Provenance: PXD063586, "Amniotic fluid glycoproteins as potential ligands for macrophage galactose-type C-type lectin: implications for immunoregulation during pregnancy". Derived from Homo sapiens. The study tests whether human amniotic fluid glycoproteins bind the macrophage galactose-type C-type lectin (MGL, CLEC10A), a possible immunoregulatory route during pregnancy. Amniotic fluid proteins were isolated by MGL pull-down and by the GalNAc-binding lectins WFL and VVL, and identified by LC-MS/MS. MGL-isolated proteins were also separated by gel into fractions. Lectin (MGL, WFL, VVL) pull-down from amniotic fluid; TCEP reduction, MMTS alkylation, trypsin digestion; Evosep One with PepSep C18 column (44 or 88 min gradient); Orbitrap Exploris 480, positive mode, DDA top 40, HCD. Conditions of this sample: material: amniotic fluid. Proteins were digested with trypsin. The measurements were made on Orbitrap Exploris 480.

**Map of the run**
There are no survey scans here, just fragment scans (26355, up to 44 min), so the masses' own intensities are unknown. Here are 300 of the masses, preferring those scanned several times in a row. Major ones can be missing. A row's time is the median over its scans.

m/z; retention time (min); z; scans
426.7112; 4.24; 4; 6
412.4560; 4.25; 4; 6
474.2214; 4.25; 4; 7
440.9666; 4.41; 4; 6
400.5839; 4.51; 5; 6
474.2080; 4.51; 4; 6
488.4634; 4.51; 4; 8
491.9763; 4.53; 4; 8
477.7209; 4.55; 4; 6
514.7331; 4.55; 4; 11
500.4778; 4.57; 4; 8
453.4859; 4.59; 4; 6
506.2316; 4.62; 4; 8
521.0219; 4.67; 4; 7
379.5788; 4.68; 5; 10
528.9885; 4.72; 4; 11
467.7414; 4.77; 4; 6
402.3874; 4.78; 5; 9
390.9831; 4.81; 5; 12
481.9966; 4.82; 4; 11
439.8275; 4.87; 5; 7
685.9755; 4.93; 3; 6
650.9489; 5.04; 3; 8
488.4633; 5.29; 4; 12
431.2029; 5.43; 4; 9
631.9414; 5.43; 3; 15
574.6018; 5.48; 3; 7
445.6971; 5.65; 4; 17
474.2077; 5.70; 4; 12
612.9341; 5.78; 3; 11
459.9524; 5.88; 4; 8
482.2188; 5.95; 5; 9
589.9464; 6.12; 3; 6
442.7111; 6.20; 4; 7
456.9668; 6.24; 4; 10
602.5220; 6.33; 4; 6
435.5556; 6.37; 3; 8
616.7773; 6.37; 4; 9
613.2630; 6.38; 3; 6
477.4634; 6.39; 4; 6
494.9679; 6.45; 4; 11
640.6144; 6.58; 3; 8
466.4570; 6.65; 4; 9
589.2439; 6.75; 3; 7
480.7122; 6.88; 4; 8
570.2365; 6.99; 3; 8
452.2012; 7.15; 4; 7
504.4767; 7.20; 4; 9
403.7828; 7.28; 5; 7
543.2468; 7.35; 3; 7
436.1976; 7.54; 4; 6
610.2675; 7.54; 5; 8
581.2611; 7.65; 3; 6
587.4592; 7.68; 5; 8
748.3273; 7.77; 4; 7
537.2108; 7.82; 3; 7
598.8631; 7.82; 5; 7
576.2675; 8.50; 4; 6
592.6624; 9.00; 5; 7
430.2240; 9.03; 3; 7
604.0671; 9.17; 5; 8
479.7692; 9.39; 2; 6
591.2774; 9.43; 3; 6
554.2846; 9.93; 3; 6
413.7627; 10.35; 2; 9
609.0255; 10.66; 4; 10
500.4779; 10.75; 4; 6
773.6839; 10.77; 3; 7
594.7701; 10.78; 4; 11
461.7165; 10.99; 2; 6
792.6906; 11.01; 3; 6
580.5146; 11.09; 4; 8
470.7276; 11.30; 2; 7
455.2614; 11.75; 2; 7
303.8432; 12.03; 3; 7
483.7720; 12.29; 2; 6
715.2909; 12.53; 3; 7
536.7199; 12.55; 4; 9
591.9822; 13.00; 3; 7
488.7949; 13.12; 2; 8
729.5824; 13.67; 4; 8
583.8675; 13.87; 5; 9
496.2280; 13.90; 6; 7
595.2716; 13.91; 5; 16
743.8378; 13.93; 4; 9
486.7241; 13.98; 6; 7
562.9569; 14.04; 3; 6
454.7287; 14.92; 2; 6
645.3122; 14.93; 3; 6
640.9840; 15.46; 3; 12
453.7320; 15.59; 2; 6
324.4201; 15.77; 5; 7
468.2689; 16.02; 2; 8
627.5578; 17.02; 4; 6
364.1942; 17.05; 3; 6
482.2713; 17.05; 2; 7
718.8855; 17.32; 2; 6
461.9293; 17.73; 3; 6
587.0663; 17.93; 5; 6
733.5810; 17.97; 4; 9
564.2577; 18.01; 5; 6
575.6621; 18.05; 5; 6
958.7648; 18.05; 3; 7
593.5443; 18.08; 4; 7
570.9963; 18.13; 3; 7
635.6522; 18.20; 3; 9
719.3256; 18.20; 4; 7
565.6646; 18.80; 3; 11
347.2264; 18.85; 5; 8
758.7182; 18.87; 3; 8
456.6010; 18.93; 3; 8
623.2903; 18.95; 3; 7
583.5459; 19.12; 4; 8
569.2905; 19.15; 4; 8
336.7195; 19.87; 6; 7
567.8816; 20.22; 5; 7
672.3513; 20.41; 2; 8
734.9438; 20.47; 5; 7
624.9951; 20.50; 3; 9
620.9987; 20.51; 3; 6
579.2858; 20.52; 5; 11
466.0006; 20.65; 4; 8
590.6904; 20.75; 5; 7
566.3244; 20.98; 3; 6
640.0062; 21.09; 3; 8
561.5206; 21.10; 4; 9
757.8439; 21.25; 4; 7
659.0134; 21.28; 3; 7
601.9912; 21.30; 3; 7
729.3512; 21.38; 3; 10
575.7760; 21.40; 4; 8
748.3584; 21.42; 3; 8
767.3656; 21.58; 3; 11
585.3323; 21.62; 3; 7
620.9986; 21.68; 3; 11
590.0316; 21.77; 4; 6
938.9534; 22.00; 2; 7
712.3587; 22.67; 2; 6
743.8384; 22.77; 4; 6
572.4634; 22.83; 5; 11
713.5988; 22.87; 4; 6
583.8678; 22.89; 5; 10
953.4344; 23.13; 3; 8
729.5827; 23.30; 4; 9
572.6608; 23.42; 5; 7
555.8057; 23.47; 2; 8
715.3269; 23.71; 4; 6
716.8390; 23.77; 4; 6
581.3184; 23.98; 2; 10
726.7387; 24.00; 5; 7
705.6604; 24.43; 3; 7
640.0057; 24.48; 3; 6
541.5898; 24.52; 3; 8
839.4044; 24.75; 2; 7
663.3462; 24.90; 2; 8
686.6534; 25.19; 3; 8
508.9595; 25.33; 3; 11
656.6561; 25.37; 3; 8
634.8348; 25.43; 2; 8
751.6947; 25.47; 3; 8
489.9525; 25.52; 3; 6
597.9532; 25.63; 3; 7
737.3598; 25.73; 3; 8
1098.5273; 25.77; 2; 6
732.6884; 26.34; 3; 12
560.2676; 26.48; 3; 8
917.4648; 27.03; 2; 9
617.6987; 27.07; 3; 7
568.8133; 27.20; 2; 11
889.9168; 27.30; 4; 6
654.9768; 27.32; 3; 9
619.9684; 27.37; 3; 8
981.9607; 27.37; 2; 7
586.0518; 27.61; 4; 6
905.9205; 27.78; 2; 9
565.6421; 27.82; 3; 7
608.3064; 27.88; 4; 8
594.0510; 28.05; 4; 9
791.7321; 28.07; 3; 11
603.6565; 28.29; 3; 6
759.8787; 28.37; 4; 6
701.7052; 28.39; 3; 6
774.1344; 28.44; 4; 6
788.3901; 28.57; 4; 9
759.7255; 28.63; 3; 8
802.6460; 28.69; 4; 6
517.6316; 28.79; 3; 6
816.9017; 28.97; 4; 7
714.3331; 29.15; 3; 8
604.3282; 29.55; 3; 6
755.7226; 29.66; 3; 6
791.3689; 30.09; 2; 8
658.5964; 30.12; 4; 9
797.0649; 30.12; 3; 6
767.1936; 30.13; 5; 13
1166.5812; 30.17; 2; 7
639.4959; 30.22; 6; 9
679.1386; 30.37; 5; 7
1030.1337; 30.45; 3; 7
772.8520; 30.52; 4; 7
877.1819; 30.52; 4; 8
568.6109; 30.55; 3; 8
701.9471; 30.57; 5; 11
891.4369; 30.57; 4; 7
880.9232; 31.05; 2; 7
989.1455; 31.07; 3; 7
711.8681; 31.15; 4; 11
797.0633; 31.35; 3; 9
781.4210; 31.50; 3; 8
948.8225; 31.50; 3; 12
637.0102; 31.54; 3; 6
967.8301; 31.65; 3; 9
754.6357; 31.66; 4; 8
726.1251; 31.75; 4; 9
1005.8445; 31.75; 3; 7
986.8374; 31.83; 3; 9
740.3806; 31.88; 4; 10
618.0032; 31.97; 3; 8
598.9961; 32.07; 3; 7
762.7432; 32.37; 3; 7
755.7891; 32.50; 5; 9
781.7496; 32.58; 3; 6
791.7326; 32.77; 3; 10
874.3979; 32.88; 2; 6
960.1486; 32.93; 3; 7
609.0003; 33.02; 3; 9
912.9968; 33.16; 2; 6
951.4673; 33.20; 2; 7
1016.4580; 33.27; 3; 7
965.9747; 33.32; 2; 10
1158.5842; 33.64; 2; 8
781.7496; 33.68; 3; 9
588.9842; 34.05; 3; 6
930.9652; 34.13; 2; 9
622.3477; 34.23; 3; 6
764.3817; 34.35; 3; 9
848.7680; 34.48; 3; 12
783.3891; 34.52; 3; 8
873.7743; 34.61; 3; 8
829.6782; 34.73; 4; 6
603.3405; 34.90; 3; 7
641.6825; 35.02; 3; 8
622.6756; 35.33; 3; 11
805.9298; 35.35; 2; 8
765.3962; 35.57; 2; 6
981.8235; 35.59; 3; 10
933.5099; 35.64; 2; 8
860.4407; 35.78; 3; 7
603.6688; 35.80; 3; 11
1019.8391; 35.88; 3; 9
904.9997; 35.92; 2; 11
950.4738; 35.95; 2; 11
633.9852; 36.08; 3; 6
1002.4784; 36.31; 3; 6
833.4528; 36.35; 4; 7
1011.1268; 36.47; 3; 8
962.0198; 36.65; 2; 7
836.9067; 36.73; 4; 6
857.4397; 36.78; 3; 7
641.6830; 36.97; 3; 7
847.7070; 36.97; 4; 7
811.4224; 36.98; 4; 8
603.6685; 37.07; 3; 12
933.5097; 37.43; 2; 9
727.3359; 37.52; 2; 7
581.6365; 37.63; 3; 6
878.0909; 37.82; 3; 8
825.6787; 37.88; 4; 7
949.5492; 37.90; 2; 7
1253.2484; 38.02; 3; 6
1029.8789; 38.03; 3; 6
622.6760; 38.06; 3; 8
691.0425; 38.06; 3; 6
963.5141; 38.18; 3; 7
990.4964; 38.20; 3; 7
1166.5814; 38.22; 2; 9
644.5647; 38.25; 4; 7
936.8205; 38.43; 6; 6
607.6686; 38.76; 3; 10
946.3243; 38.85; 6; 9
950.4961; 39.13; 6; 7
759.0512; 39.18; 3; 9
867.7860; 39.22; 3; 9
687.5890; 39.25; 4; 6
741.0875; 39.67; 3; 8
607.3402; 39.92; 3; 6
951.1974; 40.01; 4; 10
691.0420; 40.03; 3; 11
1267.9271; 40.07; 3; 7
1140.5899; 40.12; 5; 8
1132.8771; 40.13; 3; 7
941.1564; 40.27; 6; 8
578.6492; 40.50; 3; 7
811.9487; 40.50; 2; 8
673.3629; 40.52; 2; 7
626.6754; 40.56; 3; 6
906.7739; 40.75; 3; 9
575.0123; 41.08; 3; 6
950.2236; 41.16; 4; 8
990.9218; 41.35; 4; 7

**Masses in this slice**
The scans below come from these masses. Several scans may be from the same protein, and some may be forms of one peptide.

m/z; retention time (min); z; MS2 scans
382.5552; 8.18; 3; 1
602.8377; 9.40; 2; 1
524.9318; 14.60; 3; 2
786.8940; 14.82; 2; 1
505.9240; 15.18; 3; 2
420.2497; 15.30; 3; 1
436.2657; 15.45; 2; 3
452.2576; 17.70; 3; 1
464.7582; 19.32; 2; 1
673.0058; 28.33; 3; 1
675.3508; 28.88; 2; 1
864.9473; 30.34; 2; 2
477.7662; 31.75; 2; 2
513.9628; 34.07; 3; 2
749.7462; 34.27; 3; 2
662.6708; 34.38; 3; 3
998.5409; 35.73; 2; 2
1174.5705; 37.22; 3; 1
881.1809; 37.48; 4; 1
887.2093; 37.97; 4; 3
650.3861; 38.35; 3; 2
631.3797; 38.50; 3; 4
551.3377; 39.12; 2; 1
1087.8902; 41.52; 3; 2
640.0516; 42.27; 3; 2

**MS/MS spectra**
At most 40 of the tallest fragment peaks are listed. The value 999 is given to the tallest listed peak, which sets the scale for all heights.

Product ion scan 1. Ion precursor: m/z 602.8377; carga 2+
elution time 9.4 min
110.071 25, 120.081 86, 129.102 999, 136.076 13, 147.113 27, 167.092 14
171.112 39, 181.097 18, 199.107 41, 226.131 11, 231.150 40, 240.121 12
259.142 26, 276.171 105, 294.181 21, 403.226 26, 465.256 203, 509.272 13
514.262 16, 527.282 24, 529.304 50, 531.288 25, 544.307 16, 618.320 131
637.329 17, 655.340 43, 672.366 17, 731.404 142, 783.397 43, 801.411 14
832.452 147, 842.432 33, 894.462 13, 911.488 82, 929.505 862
Leading candidate: FKPTLSQQQK - firm
From: Inter-alpha-trypsin inhibitor heavy chain H4 (ITIH4, Q14624)
Fragment annotation: 120.081: Imm-F, 129.102: y1-H2O, 147.113: y1, 171.112: int PT-CO, 181.097: int PT-H2O, 199.107: int PT, 259.142: b2-NH3, 276.171: b2, 294.181: b5++, 403.226: y3, 465.256: y8++, 514.262: y4-NH3, 527.282: int PTLSQ, 529.304: y9++, 531.288: y4, 618.320: y5, 655.340: int PTLSQQ, 731.404: y6, 832.452: y7, 911.488: y8-H2O, 929.505: y8

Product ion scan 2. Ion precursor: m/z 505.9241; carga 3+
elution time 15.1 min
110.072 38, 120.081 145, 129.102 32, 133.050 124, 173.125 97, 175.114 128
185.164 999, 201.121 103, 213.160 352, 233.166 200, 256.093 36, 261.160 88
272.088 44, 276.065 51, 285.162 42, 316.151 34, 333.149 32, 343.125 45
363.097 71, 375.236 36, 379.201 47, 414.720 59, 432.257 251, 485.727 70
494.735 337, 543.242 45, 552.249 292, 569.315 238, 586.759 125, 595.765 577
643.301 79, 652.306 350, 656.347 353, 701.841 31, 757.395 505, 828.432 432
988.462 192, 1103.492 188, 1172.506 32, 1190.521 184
Leading candidate: LVLSDC(+57.02)ATSHGSLR - firm
From: BPI fold-containing family B member 1 (BPIFB1, Q8TDL5)
Fragment annotation: 110.072: Imm-H, 185.164: a2, 201.121: int LS, 213.160: b2, 276.065: int DC(+57.02), 285.162: y5++, 316.151: int LSD, 363.097: int SDC(+57.02), 375.236: y3, 379.201: y7++, 414.720: y8++, 432.257: y4, 485.727: y9-H2O++, 494.735: y9++, 543.242: y10-H2O++, 552.249: y10++, 569.315: y5, 586.759: y11-H2O++, 595.765: y11++, 643.301: y12-H2O++, 652.306: y12++, 656.347: y6, 701.841: y13++, 757.395: y7, 828.432: y8, 988.462: y9, 1103.492: y10, 1172.506: y11-H2O, 1190.521: y11

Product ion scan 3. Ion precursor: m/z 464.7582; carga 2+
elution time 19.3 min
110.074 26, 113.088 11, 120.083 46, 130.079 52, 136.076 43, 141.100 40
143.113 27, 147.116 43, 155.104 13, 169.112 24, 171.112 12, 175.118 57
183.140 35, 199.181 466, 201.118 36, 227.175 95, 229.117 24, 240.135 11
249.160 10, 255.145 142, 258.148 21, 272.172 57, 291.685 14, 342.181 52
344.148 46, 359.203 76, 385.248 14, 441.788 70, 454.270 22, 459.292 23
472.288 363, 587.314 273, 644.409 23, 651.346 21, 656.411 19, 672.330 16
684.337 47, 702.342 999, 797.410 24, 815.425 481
Leading candidate: ILDDLSPR - firm
From: Inter-alpha-trypsin inhibitor heavy chain H4 (ITIH4, Q14624)
Fragment annotation: 175.118: y1, 199.181: a2, 227.175: b2, 229.117: int LD, 255.145: y2-NH3, 272.172: y2, 342.181: y3-NH3, 344.148: int LDD, 359.203: y3, 472.288: y4, 587.314: y5, 684.337: y6-H2O, 702.342: y6, 797.410: y7-H2O, 815.425: y7

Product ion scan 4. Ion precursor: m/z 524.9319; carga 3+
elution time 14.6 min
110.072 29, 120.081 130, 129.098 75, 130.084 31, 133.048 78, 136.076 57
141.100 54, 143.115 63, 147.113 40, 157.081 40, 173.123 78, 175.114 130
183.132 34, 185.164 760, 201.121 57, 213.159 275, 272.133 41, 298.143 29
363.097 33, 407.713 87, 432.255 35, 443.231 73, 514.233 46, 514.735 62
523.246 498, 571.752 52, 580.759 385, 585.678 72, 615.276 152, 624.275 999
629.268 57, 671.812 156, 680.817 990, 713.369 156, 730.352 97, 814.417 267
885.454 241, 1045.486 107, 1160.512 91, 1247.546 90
Compared with scan 2, the neutral mass is about 57.02 Da heavier. The peaks in common include that scan's b2 and y4. Moved by the same mass, divided by the ion's charge: that scan's y6 to 713.369, y7 to 814.417, y7++ to 407.713, y8 to 885.454, y8++ to 443.231.
Leading candidate: LVLSDC(+57.02)ATSH(+57.02)GSLR - fair
From: BPI fold-containing family B member 1 (BPIFB1, Q8TDL5), if the peptide is right
Fragment annotation: 110.072: Imm-H, 185.164: a2, 201.121: int LS, 213.159: b2, 363.097: int SDC(+57.02), 407.713: y7++, 432.255: y4, 443.231: y8++, 514.735: y9-NH3++, 523.246: y9++, 571.752: y10-H2O++, 580.759: y10++, 615.276: y11-H2O++, 624.275: y11++, 671.812: y12-H2O++, 680.817: y12++, 713.369: y6, 730.352: y13++, 814.417: y7, 885.454: y8, 1045.486: y9, 1160.512: y10, 1247.546: y11

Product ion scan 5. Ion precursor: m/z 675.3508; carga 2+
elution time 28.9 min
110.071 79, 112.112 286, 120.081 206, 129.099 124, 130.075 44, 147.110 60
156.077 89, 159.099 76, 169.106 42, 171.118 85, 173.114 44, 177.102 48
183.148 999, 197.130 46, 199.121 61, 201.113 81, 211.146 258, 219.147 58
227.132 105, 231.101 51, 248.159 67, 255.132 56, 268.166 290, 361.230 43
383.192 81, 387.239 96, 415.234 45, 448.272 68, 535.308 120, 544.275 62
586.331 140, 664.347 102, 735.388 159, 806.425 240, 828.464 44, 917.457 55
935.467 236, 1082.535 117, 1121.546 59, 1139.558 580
Leading candidate: (+26.02)-ALGFEAAESSLTK - fair
From: BPI fold-containing family B member 1 (BPIFB1, Q8TDL5), if the peptide is right
Fragment annotation: 120.081: Imm-F, 147.110: y1, 183.148: a2, 211.146: b2, 248.159: y2, 268.166: b3, 387.239: a4, 415.234: b4, 448.272: y4, 535.308: y5, 544.275: b5, 664.347: y6, 735.388: y7, 806.425: y8, 917.457: y9-H2O, 935.467: y9, 1082.535: y10, 1121.546: y11-H2O, 1139.558: y11

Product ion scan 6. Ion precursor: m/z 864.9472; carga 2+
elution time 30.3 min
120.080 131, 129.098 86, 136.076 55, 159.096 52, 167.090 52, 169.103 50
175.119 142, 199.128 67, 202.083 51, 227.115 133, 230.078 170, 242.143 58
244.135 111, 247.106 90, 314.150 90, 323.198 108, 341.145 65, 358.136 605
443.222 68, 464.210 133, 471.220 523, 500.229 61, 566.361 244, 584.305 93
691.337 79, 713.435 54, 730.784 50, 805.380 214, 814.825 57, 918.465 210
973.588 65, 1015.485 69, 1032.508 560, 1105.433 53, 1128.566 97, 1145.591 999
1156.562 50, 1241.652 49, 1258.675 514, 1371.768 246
Leading candidate: (+57.02)-GDQLILNLNNISSDR - fair; alternatively GD(+57.02)QLILNLNNISSDR - speculative
From: BPI fold-containing family B member 1 (BPIFB1, Q8TDL5), if the peptide is right
Fragment annotation, taking the likeliest candidate: 175.119: y1, 202.083: a2, 230.078: b2, 358.136: b3, 443.222: a4, 464.210: y4, 471.220: b4, 584.305: b5, 691.337: y6, 805.380: y7, 918.465: y8, 1015.485: y9-NH3, 1032.508: y9, 1128.566: y10-NH3, 1145.591: y10, 1241.652: y11-NH3, 1258.675: y11, 1371.768: y12

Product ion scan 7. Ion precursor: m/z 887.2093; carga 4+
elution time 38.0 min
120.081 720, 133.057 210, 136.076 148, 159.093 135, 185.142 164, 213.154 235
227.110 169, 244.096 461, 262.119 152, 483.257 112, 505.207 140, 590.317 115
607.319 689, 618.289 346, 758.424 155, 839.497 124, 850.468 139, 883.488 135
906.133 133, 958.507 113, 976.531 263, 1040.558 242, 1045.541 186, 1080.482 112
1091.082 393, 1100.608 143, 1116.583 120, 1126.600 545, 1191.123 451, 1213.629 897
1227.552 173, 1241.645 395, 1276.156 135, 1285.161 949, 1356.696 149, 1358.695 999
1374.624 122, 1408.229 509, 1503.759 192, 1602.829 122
Leading candidate: DQFNLIVFSTEATQWRPSLVPASAENVNK(+57.02)AR - fair
From: Inter-alpha-trypsin inhibitor heavy chain H4 (ITIH4, Q14624), if the peptide is right
Fragment annotation: 120.081: Imm-F, 159.093: Imm-W, 244.096: b2, 262.119: int FN, 505.207: b4, 607.319: y11++, 618.289: b5, 758.424: y6, 883.488: y16++, 906.133: y24+++, 958.507: y8, 976.531: y17++, 1040.558: y18++, 1045.541: y9, 1091.082: y19++, 1116.583: y10, 1126.600: y20++, 1191.123: y21++, 1213.629: y11, 1241.645: y22++, 1276.156: y23-H2O++, 1285.161: y23++, 1358.695: y24++, 1408.229: y25++

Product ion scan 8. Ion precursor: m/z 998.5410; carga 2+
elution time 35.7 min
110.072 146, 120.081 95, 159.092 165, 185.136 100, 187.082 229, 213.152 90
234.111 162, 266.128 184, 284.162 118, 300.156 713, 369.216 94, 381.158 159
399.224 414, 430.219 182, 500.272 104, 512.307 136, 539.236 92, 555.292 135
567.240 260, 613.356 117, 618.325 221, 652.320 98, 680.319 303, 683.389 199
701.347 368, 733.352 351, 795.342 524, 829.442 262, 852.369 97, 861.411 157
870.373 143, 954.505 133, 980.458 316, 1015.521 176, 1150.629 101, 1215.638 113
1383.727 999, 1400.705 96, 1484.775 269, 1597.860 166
Leading candidate: DALVLTPASLWKPSSPVSQ - firm
From: BPI fold-containing family B member 1 (BPIFB1, Q8TDL5)
Fragment annotation: 159.092: Imm-W, 234.111: y2, 284.162: int SPV, 300.156: b3, 369.216: int PASL, 399.224: b4, 512.307: b5, 555.292: int PASLW, 613.356: b6, 683.389: int PASLWK, 701.347: y7, 829.442: y8, 1015.521: y9, 1215.638: y11, 1383.727: y13, 1484.775: y14, 1597.860: y15

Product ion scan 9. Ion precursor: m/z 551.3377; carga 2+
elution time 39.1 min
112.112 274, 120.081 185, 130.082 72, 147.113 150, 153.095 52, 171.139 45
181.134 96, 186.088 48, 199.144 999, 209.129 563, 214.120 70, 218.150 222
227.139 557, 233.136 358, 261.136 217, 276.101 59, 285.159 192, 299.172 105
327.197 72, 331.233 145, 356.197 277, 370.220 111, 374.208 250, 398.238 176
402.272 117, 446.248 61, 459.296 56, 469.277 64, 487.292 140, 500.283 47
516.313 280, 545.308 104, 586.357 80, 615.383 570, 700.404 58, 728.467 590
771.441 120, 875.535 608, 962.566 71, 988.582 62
Leading candidate: (+26.02)-LSFLVNALAK - good
From: BPI fold-containing family B member 1 (BPIFB1, Q8TDL5)
Fragment annotation: 112.112: a1, 120.081: Imm-F, 147.113: y1, 186.088: int NA, 199.144: a2, 209.129: b2-H2O, 214.120: int VN, 218.150: y2, 227.139: b2, 299.172: int NAL, 331.233: y3, 356.197: b3-H2O, 374.208: b3, 398.238: int LVNA, 402.272: y4, 459.296: a4, 469.277: b4-H2O, 487.292: b4, 516.313: y5, 586.357: b5, 615.383: y6, 700.404: b6, 728.467: y7, 771.441: b7, 875.535: y8, 962.566: y9

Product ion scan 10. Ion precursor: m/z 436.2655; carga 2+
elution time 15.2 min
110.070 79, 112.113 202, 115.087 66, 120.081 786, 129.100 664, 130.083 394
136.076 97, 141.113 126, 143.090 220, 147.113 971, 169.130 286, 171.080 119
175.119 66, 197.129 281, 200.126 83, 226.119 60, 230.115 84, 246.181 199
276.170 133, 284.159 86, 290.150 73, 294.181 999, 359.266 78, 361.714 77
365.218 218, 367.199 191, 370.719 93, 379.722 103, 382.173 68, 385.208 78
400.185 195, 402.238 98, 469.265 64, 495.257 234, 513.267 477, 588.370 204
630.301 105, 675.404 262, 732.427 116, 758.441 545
Leading candidate: (+26.02)-LGSTQIVK - good
From: BPI fold-containing family B member 1 (BPIFB1, Q8TDL5)
Fragment annotation: 112.113: a1, 147.113: y1, 197.129: b2, 246.181: y2, 284.159: b3, 359.266: y3, 367.199: b4-H2O, 385.208: b4, 495.257: b5-H2O, 513.267: b5, 588.370: y5, 675.404: y6, 732.427: y7

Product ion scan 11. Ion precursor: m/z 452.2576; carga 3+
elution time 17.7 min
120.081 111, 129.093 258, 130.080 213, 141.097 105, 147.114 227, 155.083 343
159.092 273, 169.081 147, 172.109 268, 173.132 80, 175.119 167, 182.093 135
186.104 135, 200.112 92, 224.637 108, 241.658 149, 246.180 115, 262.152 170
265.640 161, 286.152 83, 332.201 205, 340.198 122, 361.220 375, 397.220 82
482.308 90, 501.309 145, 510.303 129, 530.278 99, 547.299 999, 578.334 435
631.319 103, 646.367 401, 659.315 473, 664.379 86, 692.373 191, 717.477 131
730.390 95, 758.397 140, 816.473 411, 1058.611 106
Leading candidate: QAPGK(+57.02)GLVWVSR - fair
From: Immunoglobulin heavy variable 3-74 (IGHV3-74, A0A0B4J1X5), if the peptide is right
Fragment annotation: 155.083: int PG, 159.092: Imm-W, 172.109: a2, 175.119: y1, 182.093: b2-H2O, 262.152: y2, 265.640: y4-NH3++, 286.152: int VW, 340.198: int PGK(+57.02), 361.220: y3, 397.220: int PGK(+57.02)G, 510.303: int PGK(+57.02)GL, 530.278: y4-NH3, 547.299: y4, 578.334: y10++, 646.367: y5, 692.373: b7-NH3, 816.473: y7, 1058.611: y9

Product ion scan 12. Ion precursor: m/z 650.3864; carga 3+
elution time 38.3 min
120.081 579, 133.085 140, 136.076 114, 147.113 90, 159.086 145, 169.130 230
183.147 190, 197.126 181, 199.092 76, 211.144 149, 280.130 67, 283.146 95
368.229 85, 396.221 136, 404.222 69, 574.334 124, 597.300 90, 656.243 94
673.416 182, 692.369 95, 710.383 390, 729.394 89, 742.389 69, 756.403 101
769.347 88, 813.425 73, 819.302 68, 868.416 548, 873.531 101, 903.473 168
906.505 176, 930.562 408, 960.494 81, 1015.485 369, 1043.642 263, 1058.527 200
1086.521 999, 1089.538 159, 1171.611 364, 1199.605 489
Leading candidate: EK(+57.02)PAGGIPVLGSLVNTVLK - speculative; alternatively (+57.02)-EKPAGGIPVLGSLVNTVLK - speculative; alternatively E(+57.02)KPAGGIPVLGSLVNTVLK - speculative
From: BPI fold-containing family B member 1 (BPIFB1, Q8TDL5), if the peptide is right
Fragment annotation, taking the likeliest candidate: 147.113: y1, 396.221: int PAGGI, 404.222: b8++, 597.300: b6, 692.369: b7-H2O, 710.383: b7, 906.505: b9, 930.562: y9, 1043.642: y10

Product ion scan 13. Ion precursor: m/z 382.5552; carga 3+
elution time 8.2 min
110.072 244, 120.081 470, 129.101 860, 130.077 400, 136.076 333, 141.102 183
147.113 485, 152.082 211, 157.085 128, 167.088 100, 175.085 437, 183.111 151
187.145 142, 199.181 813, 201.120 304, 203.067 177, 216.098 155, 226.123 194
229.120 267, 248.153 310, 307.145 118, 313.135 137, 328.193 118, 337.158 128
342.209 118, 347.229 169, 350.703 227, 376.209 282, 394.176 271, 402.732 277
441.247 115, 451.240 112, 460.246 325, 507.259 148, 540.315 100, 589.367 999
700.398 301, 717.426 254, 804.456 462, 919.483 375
Leading candidate: LLDSQGK(+57.02)VTK - fair
From: BPI fold-containing family B member 1 (BPIFB1, Q8TDL5), if the peptide is right
Fragment annotation: 129.101: y1-H2O, 147.113: y1, 199.181: a2, 203.067: int DS, 216.098: int SQ, 229.120: int LD, 347.229: y3, 350.703: y6-NH3++, 402.732: y7++, 451.240: y8-H2O++, 460.246: y8++, 589.367: y5, 700.398: y6-NH3, 717.426: y6, 804.456: y7, 919.483: y8

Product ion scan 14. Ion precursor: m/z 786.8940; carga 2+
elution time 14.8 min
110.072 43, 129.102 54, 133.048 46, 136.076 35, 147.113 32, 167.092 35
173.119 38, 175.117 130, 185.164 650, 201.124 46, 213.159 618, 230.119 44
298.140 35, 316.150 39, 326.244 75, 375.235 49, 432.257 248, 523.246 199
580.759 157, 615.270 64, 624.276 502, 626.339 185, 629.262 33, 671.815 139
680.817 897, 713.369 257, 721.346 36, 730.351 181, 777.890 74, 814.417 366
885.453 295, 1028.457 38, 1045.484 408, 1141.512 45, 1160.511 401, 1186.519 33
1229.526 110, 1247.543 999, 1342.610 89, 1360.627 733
Compared with scan 2, the neutral mass is about 57.02 Da heavier. The peaks in common include that scan's b2, y3 and y4. Moved by the same mass: that scan's y5 to 626.339, y6 to 713.369, y7 to 814.417, y8 to 885.453, y9 to 1045.484.
Leading candidate: LVLSDC(+57.02)ATSH(+57.02)GSLR - fair
From: BPI fold-containing family B member 1 (BPIFB1, Q8TDL5), if the peptide is right
Fragment annotation: 110.072: Imm-H, 175.117: y1, 185.164: a2, 201.124: int LS, 213.159: b2, 298.140: int LSD-H2O, 316.150: int LSD, 326.244: b3, 375.235: y3, 432.257: y4, 523.246: y9++, 580.759: y10++, 615.270: y11-H2O++, 624.276: y11++, 626.339: y5, 671.815: y12-H2O++, 680.817: y12++, 713.369: y6, 721.346: y13-H2O++, 730.351: y13++, 777.890: parent-H2O++, 814.417: y7, 885.453: y8, 1028.457: y9-NH3, 1045.484: y9, 1160.511: y10, 1229.526: y11-H2O, 1247.543: y11, 1342.610: y12-H2O, 1360.627: y12

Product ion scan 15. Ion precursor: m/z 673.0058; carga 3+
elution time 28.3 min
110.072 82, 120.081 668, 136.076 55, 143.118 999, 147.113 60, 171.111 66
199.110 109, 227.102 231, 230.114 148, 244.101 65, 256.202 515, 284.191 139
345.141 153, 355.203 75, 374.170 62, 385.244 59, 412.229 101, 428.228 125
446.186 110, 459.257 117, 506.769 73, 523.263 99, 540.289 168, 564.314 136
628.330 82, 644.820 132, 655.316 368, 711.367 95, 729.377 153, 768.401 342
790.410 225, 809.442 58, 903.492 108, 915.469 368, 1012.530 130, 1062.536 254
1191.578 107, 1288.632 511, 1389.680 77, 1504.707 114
Leading candidate: (+57.02)-ILTQDTPEFFIDQGHAK - good
From: BPI fold-containing family B member 1 (BPIFB1, Q8TDL5)
Fragment annotation: 110.072: Imm-H, 120.081: Imm-F, 143.118: a1, 147.113: y1, 171.111: b1, 227.102: int PE, 230.114: int TQ, 256.202: a2, 345.141: int TQD, 374.170: int PEF, 385.244: b3, 412.229: y4, 446.186: int TQDT, 523.263: y5-NH3, 540.289: y5, 628.330: b5, 644.820: y11++, 655.316: y6, 711.367: b6-H2O, 729.377: b6, 768.401: y7, 915.469: y8, 1062.536: y9, 1191.578: y10, 1288.632: y11, 1389.680: y12, 1504.707: y13

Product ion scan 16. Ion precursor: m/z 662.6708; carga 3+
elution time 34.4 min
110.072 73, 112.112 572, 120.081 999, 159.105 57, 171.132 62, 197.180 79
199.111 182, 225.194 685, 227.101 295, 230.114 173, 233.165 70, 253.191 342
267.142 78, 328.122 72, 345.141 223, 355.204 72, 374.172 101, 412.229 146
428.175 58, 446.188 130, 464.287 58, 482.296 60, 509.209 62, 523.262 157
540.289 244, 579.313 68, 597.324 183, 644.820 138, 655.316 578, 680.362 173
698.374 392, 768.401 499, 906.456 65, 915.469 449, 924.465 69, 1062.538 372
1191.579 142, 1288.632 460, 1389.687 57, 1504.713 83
Against scan 15, this peptide measures about 31.01 Da lighter. Recurring here: that scan's y7, y8, y9, y10, y11, y11++, y12 and y13. Shifted by that mass: scan 15's b5 to 597.324, b6 to 698.374.
Leading candidate: (+26.02)-ILTQDTPEFFIDQGHAK - good
From: BPI fold-containing family B member 1 (BPIFB1, Q8TDL5)
Fragment annotation: 110.072: Imm-H, 112.112: a1, 120.081: Imm-F, 225.194: a2, 227.101: int PE, 230.114: int TQ, 253.191: b2, 345.141: int TQD, 374.172: int PEF, 412.229: y4, 446.188: int TQDT, 464.287: b4-H2O, 482.296: b4, 523.262: y5-NH3, 540.289: y5, 579.313: b5-H2O, 597.324: b5, 644.820: y11++, 655.316: y6, 680.362: b6-H2O, 698.374: b6, 768.401: y7, 906.456: b8-H2O, 915.469: y8, 924.465: b8, 1062.538: y9, 1191.579: y10, 1288.632: y11, 1389.687: y12, 1504.713: y13

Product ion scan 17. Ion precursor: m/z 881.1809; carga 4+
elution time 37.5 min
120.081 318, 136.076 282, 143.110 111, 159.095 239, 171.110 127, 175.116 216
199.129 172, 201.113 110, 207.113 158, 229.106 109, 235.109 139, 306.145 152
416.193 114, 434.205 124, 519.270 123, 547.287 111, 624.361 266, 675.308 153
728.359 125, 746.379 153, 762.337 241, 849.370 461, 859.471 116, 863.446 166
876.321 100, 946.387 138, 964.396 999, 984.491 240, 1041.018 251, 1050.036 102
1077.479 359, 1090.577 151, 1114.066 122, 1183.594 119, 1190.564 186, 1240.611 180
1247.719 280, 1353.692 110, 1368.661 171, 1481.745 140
Leading candidate: unassigned

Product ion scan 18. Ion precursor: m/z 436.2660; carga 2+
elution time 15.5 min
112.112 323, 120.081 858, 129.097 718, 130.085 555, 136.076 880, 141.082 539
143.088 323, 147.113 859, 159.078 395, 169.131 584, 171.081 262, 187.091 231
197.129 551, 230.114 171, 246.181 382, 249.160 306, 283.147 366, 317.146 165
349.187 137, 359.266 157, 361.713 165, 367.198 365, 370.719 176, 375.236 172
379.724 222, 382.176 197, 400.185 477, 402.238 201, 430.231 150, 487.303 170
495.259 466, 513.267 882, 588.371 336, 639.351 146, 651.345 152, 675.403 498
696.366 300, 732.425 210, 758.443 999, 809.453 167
Same precursor as scan 10 and at about the same time. Shared peaks include that scan's b2, b5, y1, y2, y3, y5, y6 and y7.
Leading candidate: (+26.02)-LGSTQIVK - good
From: BPI fold-containing family B member 1 (BPIFB1, Q8TDL5)
Fragment annotation: 112.112: a1, 130.085: y1-NH3, 147.113: y1, 169.131: a2, 197.129: b2, 230.114: int TQ, 246.181: y2, 317.146: int STQ, 359.266: y3, 367.198: b4-H2O, 430.231: int STQI, 495.259: b5-H2O, 513.267: b5, 588.371: y5, 675.403: y6, 732.425: y7

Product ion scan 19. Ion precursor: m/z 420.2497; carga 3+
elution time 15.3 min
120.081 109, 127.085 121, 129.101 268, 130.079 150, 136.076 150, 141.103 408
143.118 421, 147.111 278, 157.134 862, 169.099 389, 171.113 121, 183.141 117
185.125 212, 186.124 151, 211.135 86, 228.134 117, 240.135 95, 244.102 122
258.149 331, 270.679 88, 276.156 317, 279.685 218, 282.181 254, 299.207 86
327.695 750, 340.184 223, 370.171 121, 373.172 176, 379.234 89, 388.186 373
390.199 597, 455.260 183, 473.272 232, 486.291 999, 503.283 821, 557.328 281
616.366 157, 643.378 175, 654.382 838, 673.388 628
Leading candidate: LK(+57.02)SSIGLINEK - tentative; alternatively (+57.02)-LKSSIGLINEK - speculative
From: BPI fold-containing family B member 1 (BPIFB1, Q8TDL5)
Fragment annotation, taking the likeliest candidate: 129.101: y1-H2O, 141.103: b2-H2O++, 147.111: y1, 228.134: b4-H2O++, 276.156: y2, 282.181: b2-NH3, 299.207: b2, 373.172: y3-NH3, 390.199: y3, 455.260: b4-H2O, 473.272: b4, 503.283: y4, 616.366: y5, 643.378: b6, 673.388: y6

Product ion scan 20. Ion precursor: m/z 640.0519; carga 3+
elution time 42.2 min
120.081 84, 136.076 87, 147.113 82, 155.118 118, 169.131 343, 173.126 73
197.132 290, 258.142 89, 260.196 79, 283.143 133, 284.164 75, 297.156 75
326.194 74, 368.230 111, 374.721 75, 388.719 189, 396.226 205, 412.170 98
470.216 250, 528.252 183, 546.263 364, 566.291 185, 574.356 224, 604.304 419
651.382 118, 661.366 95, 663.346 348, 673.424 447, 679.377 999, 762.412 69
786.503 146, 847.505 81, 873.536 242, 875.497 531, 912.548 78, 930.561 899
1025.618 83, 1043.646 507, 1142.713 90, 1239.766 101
Leading candidate: (+26.02)-EKPAGGIPVLGSLVNTVLK - fair
From: BPI fold-containing family B member 1 (BPIFB1, Q8TDL5), if the peptide is right
Fragment annotation: 147.113: y1, 260.196: y2, 283.143: int PAGG, 284.164: b2, 388.719: b8++, 396.226: int PAGGI, 566.291: b6, 574.356: y5, 651.382: a7, 661.366: b7-H2O, 673.424: y6, 679.377: b7, 786.503: y7, 847.505: a9, 873.536: y8, 875.497: b9, 912.548: y9-H2O, 930.561: y9, 1043.646: y10, 1142.713: y11, 1239.766: y12

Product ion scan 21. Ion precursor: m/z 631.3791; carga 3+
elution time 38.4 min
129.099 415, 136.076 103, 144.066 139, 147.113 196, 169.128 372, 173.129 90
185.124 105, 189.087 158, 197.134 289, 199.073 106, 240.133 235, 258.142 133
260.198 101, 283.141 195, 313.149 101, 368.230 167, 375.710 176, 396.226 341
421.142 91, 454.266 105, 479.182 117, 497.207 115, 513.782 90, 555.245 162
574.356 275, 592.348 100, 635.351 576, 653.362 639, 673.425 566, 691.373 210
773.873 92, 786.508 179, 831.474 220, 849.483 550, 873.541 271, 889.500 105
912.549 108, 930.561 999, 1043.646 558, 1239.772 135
Leading candidate: EKPAGGIPVLGSLVNTVLK - firm
From: BPI fold-containing family B member 1 (BPIFB1, Q8TDL5)
Fragment annotation: 147.113: y1, 240.133: b2-H2O, 258.142: b2, 260.198: y2, 283.141: int PAGG, 375.710: b8++, 396.226: int PAGGI, 454.266: int PVLGS, 574.356: y5, 635.351: b7-H2O, 653.362: b7, 673.425: y6, 786.508: y7, 831.474: b9-H2O, 849.483: b9, 873.541: y8, 912.549: y9-H2O, 930.561: y9, 1043.646: y10, 1239.772: y12

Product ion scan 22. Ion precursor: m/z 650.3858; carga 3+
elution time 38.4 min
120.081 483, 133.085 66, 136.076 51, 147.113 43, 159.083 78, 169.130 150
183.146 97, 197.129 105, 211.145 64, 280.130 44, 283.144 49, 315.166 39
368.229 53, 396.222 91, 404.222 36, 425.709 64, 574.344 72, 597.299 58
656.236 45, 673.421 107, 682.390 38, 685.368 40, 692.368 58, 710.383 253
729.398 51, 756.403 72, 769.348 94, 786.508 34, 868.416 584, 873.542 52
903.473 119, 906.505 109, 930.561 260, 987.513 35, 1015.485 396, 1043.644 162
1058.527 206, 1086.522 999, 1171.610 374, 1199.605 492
Leading candidate: (+57.02)-EKPAGGIPVLGSLVNTVLK - speculative; alternatively EK(+57.02)PAGGIPVLGSLVNTVLK - speculative; alternatively E(+57.02)KPAGGIPVLGSLVNTVLK - speculative
From: BPI fold-containing family B member 1 (BPIFB1, Q8TDL5), if the peptide is right
Fragment annotation, taking the likeliest candidate: 147.113: y1, 315.166: b2, 404.222: b8++, 597.299: b6, 673.421: y6, 682.390: a7, 692.368: b7-H2O, 710.383: b7, 786.508: y7, 873.542: y8, 906.505: b9, 930.561: y9, 1043.644: y10

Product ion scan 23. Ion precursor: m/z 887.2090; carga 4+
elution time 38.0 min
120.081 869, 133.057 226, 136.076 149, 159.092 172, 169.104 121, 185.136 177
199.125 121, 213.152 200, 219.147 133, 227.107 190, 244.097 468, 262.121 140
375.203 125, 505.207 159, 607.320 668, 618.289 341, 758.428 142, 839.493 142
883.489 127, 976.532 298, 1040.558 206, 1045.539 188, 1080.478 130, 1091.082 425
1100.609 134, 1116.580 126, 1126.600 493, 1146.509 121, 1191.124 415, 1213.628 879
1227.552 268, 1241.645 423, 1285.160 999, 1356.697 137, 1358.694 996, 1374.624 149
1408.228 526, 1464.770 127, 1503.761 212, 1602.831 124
Leading candidate: DQFNLIVFSTEATQWRPSLVPASAENVNK(+57.02)AR - fair
From: Inter-alpha-trypsin inhibitor heavy chain H4 (ITIH4, Q14624), if the peptide is right
Fragment annotation: 120.081: Imm-F, 159.092: Imm-W, 244.097: b2, 262.121: int FN, 375.203: int FNL, 505.207: b4, 607.320: y11++, 618.289: b5, 758.428: y6, 883.489: y16++, 976.532: y17++, 1040.558: y18++, 1045.539: y9, 1091.082: y19++, 1116.580: y10, 1126.600: y20++, 1191.124: y21++, 1213.628: y11, 1241.645: y22++, 1285.160: y23++, 1358.694: y24++, 1408.228: y25++, 1464.770: y26++

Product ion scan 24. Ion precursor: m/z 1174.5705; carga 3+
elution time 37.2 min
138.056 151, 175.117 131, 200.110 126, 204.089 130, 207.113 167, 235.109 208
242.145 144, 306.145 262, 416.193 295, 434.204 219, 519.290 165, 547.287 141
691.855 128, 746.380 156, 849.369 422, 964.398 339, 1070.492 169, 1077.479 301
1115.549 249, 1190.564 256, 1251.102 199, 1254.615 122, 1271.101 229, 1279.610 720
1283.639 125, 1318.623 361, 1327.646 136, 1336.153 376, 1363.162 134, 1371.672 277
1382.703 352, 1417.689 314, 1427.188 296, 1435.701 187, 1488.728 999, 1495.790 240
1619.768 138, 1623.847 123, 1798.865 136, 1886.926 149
Leading candidate: none found

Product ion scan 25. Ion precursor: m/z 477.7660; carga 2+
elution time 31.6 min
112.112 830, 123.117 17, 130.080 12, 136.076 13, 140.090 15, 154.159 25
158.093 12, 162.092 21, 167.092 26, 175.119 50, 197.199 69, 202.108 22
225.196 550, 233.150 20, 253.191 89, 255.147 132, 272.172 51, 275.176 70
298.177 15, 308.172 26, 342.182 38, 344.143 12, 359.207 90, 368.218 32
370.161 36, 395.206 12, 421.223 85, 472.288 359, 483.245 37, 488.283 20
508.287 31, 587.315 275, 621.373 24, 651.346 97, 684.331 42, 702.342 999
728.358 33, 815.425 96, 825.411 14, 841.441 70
Compared with scan 3, this peptide measures about 26.02 Da heavier. Recurring here: that scan's y1, y2, y3, y4, y5, y6 and y7. Moved by the same mass: that scan's b2 to 253.191.
Leading candidate: (+26.02)-ILDDLSPR - fair
From: Inter-alpha-trypsin inhibitor heavy chain H4 (ITIH4, Q14624), if the peptide is right
Fragment annotation: 112.112: a1, 158.093: y1-NH3, 175.119: y1, 225.196: a2, 253.191: b2, 255.147: y2-NH3, 272.172: y2, 298.177: int LSP, 344.143: int LDD, 359.207: y3, 368.218: b3, 472.288: y4, 483.245: b4, 587.315: y5, 684.331: y6-H2O, 702.342: y6, 815.425: y7

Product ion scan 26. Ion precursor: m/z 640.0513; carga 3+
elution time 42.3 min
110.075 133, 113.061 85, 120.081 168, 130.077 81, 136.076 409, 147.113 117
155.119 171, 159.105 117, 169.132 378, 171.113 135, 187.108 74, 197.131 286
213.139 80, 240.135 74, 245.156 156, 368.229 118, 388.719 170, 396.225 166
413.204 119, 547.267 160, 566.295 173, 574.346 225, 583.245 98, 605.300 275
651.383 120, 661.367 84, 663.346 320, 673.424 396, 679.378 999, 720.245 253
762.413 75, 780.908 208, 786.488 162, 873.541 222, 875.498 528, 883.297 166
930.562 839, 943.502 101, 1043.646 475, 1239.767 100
Leading candidate: not identified

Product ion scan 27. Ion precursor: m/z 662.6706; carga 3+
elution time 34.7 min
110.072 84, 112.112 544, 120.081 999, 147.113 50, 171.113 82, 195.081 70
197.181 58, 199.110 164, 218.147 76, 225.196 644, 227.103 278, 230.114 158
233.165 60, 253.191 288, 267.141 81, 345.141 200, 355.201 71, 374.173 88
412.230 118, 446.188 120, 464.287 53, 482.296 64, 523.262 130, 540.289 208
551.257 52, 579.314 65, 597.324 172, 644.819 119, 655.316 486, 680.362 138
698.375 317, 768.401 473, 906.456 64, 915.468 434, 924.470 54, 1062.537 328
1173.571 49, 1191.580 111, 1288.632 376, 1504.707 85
Same precursor as scan 16 and at about the same time. Shared peaks include scan 16's y6, y7, y8, y9, y10, y11, y11++ and y13.
Leading candidate: (+26.02)-ILTQDTPEFFIDQGHAK - good
From: BPI fold-containing family B member 1 (BPIFB1, Q8TDL5)
Fragment annotation: 110.072: Imm-H, 112.112: a1, 120.081: Imm-F, 147.113: y1, 225.196: a2, 227.103: int PE, 230.114: int TQ, 253.191: b2, 345.141: int TQD, 374.173: int PEF, 412.230: y4, 446.188: int TQDT, 464.287: b4-H2O, 482.296: b4, 523.262: y5-NH3, 540.289: y5, 579.314: b5-H2O, 597.324: b5, 644.819: y11++, 655.316: y6, 680.362: b6-H2O, 698.375: b6, 768.401: y7, 906.456: b8-H2O, 915.468: y8, 924.470: b8, 1062.537: y9, 1173.571: y10-H2O, 1191.580: y10, 1288.632: y11, 1504.707: y13

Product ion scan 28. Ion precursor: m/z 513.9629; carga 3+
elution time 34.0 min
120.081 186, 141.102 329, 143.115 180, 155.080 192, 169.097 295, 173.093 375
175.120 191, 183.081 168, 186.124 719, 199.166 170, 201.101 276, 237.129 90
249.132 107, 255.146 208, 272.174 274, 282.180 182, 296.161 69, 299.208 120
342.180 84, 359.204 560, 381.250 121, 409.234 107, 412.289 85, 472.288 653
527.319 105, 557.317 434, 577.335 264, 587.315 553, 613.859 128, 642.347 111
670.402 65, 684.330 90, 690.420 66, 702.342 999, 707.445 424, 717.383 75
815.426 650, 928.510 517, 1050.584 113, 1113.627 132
Against scan 3, this peptide measures about 611.37 Da heavier. Recurring here: that scan's y1, y2, y3, y4, y5, y6 and y7.
Leading candidate: EALIK(+57.02)ILDDLSPR - good
From: Inter-alpha-trypsin inhibitor heavy chain H4 (ITIH4, Q14624)
Fragment annotation: 173.093: a2, 175.120: y1, 255.146: y2-NH3, 272.174: y2, 296.161: b3-H2O, 299.208: int IK(+57.02), 342.180: y3-NH3, 359.204: y3, 412.289: int LIK(+57.02), 472.288: y4, 527.319: int K(+57.02)ILD, 557.317: y9++, 587.315: y5, 613.859: y10++, 670.402: y11++, 684.330: y6-H2O, 702.342: y6, 707.445: b6-H2O, 815.426: y7, 928.510: y8, 1050.584: b9-H2O, 1113.627: y9

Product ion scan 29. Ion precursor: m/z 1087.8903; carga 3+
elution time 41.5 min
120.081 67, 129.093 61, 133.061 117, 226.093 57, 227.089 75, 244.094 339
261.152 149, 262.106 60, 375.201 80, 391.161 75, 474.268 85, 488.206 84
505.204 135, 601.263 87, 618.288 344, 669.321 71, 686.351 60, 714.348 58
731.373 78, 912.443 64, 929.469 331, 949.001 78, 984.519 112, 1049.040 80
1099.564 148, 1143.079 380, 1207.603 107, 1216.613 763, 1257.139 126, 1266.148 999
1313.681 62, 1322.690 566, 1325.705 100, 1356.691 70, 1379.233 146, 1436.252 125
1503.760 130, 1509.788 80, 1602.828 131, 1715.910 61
Leading candidate: DQFNLIVFSTEATQWRPSLVPASAENVNK - firm
From: Inter-alpha-trypsin inhibitor heavy chain H4 (ITIH4, Q14624)
Fragment annotation: 120.081: Imm-F, 244.094: b2, 261.152: y2, 375.201: int FNL, 391.161: b3, 474.268: y4, 505.204: b4, 601.263: b5-NH3, 618.288: b5, 714.348: b6-NH3, 731.373: b6, 912.443: y9-NH3, 929.469: y9, 949.001: y17++, 984.519: y18++, 1049.040: y19++, 1099.564: y20++, 1143.079: y21++, 1207.603: y22-H2O++, 1216.613: y22++, 1257.139: y23-H2O++, 1266.148: y23++, 1313.681: y24-H2O++, 1322.690: y24++, 1325.705: y13, 1379.233: y25++, 1436.252: y26++, 1509.788: y27++

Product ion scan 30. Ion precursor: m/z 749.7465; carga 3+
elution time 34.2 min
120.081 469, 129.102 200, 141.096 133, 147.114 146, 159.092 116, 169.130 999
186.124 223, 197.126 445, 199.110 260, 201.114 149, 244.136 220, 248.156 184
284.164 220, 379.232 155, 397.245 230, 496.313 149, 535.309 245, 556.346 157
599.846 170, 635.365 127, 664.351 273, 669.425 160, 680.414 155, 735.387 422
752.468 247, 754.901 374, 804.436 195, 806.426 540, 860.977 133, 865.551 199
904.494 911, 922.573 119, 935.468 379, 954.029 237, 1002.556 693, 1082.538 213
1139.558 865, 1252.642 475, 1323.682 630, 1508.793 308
Leading candidate: SGVPVSLVK(+57.02)ALGFEAAESSLTK - good
From: BPI fold-containing family B member 1 (BPIFB1, Q8TDL5)
Fragment annotation: 120.081: Imm-F, 129.102: y1-H2O, 147.114: y1, 197.126: int VP, 397.245: int PVSL, 496.313: int PVSLV, 535.309: y5, 664.351: y6, 735.387: y7, 754.901: y14++, 804.436: y15++, 806.426: y8, 860.977: y16++, 904.494: y17++, 935.468: y9, 954.029: y18++, 1002.556: y19++, 1082.538: y10, 1139.558: y11, 1252.642: y12, 1323.682: y13, 1508.793: y14

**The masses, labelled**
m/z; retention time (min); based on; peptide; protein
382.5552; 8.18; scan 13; LLDSQGK(+57.02)VTK (uncertain); BPIFB1, if the peptide is right
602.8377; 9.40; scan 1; FKPTLSQQQK; ITIH4
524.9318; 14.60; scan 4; LVLSDC(+57.02)ATSH(+57.02)GSLR (uncertain); BPIFB1, if the peptide is right
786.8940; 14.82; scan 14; LVLSDC(+57.02)ATSH(+57.02)GSLR (uncertain); BPIFB1, if the peptide is right
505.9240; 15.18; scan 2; LVLSDC(+57.02)ATSHGSLR; BPIFB1
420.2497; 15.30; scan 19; LK(+57.02)SSIGLINEK (site uncertain); BPIFB1
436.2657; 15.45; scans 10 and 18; (+26.02)-LGSTQIVK; BPIFB1
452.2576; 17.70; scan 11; QAPGK(+57.02)GLVWVSR (uncertain); IGHV3-74, if the peptide is right
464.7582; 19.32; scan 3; ILDDLSPR; ITIH4
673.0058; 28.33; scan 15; (+57.02)-ILTQDTPEFFIDQGHAK; BPIFB1
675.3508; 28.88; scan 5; (+26.02)-ALGFEAAESSLTK (uncertain); BPIFB1, if the peptide is right
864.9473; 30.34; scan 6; (+57.02)-GDQLILNLNNISSDR (uncertain); BPIFB1, if the peptide is right
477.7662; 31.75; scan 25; (+26.02)-ILDDLSPR (uncertain); ITIH4, if the peptide is right
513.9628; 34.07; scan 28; EALIK(+57.02)ILDDLSPR; ITIH4
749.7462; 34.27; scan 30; SGVPVSLVK(+57.02)ALGFEAAESSLTK; BPIFB1
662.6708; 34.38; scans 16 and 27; (+26.02)-ILTQDTPEFFIDQGHAK; BPIFB1
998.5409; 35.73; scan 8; DALVLTPASLWKPSSPVSQ; BPIFB1
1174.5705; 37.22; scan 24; unknown; -
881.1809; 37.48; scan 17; unknown; -
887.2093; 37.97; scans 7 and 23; DQFNLIVFSTEATQWRPSLVPASAENVNK(+57.02)AR (uncertain); ITIH4, if the peptide is right
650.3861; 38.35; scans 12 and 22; (+57.02)-EKPAGGIPVLGSLVNTVLK (only a guess); BPIFB1, if the peptide is right
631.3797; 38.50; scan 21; EKPAGGIPVLGSLVNTVLK; BPIFB1
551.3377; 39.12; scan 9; (+26.02)-LSFLVNALAK; BPIFB1
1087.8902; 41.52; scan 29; DQFNLIVFSTEATQWRPSLVPASAENVNK; ITIH4
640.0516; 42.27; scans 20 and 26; (+26.02)-EKPAGGIPVLGSLVNTVLK (uncertain); BPIFB1, if the peptide is right

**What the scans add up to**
- Scans 1, 3, 28 and 29: 4 peptides of Inter-alpha-trypsin inhibitor heavy chain H4 (ITIH4, Q14624). These scans cover residues 215-224 and 295-336 of its 930 residues. Scans 7, 23 and 25 may belong here too.
- Scans 2, 8, 9, 10, 15, 16, 18, 19, 21, 27 and 30: 8 peptides of BPI fold-containing family B member 1 (BPIFB1, Q8TDL5). These scans cover residues 64-82, 153-166, 173-182, 317-327, 332-356 and 444-484 of its 484 residues. Scans 4, 5, 6, 12, 13, 14, 20 and 22 may belong here too.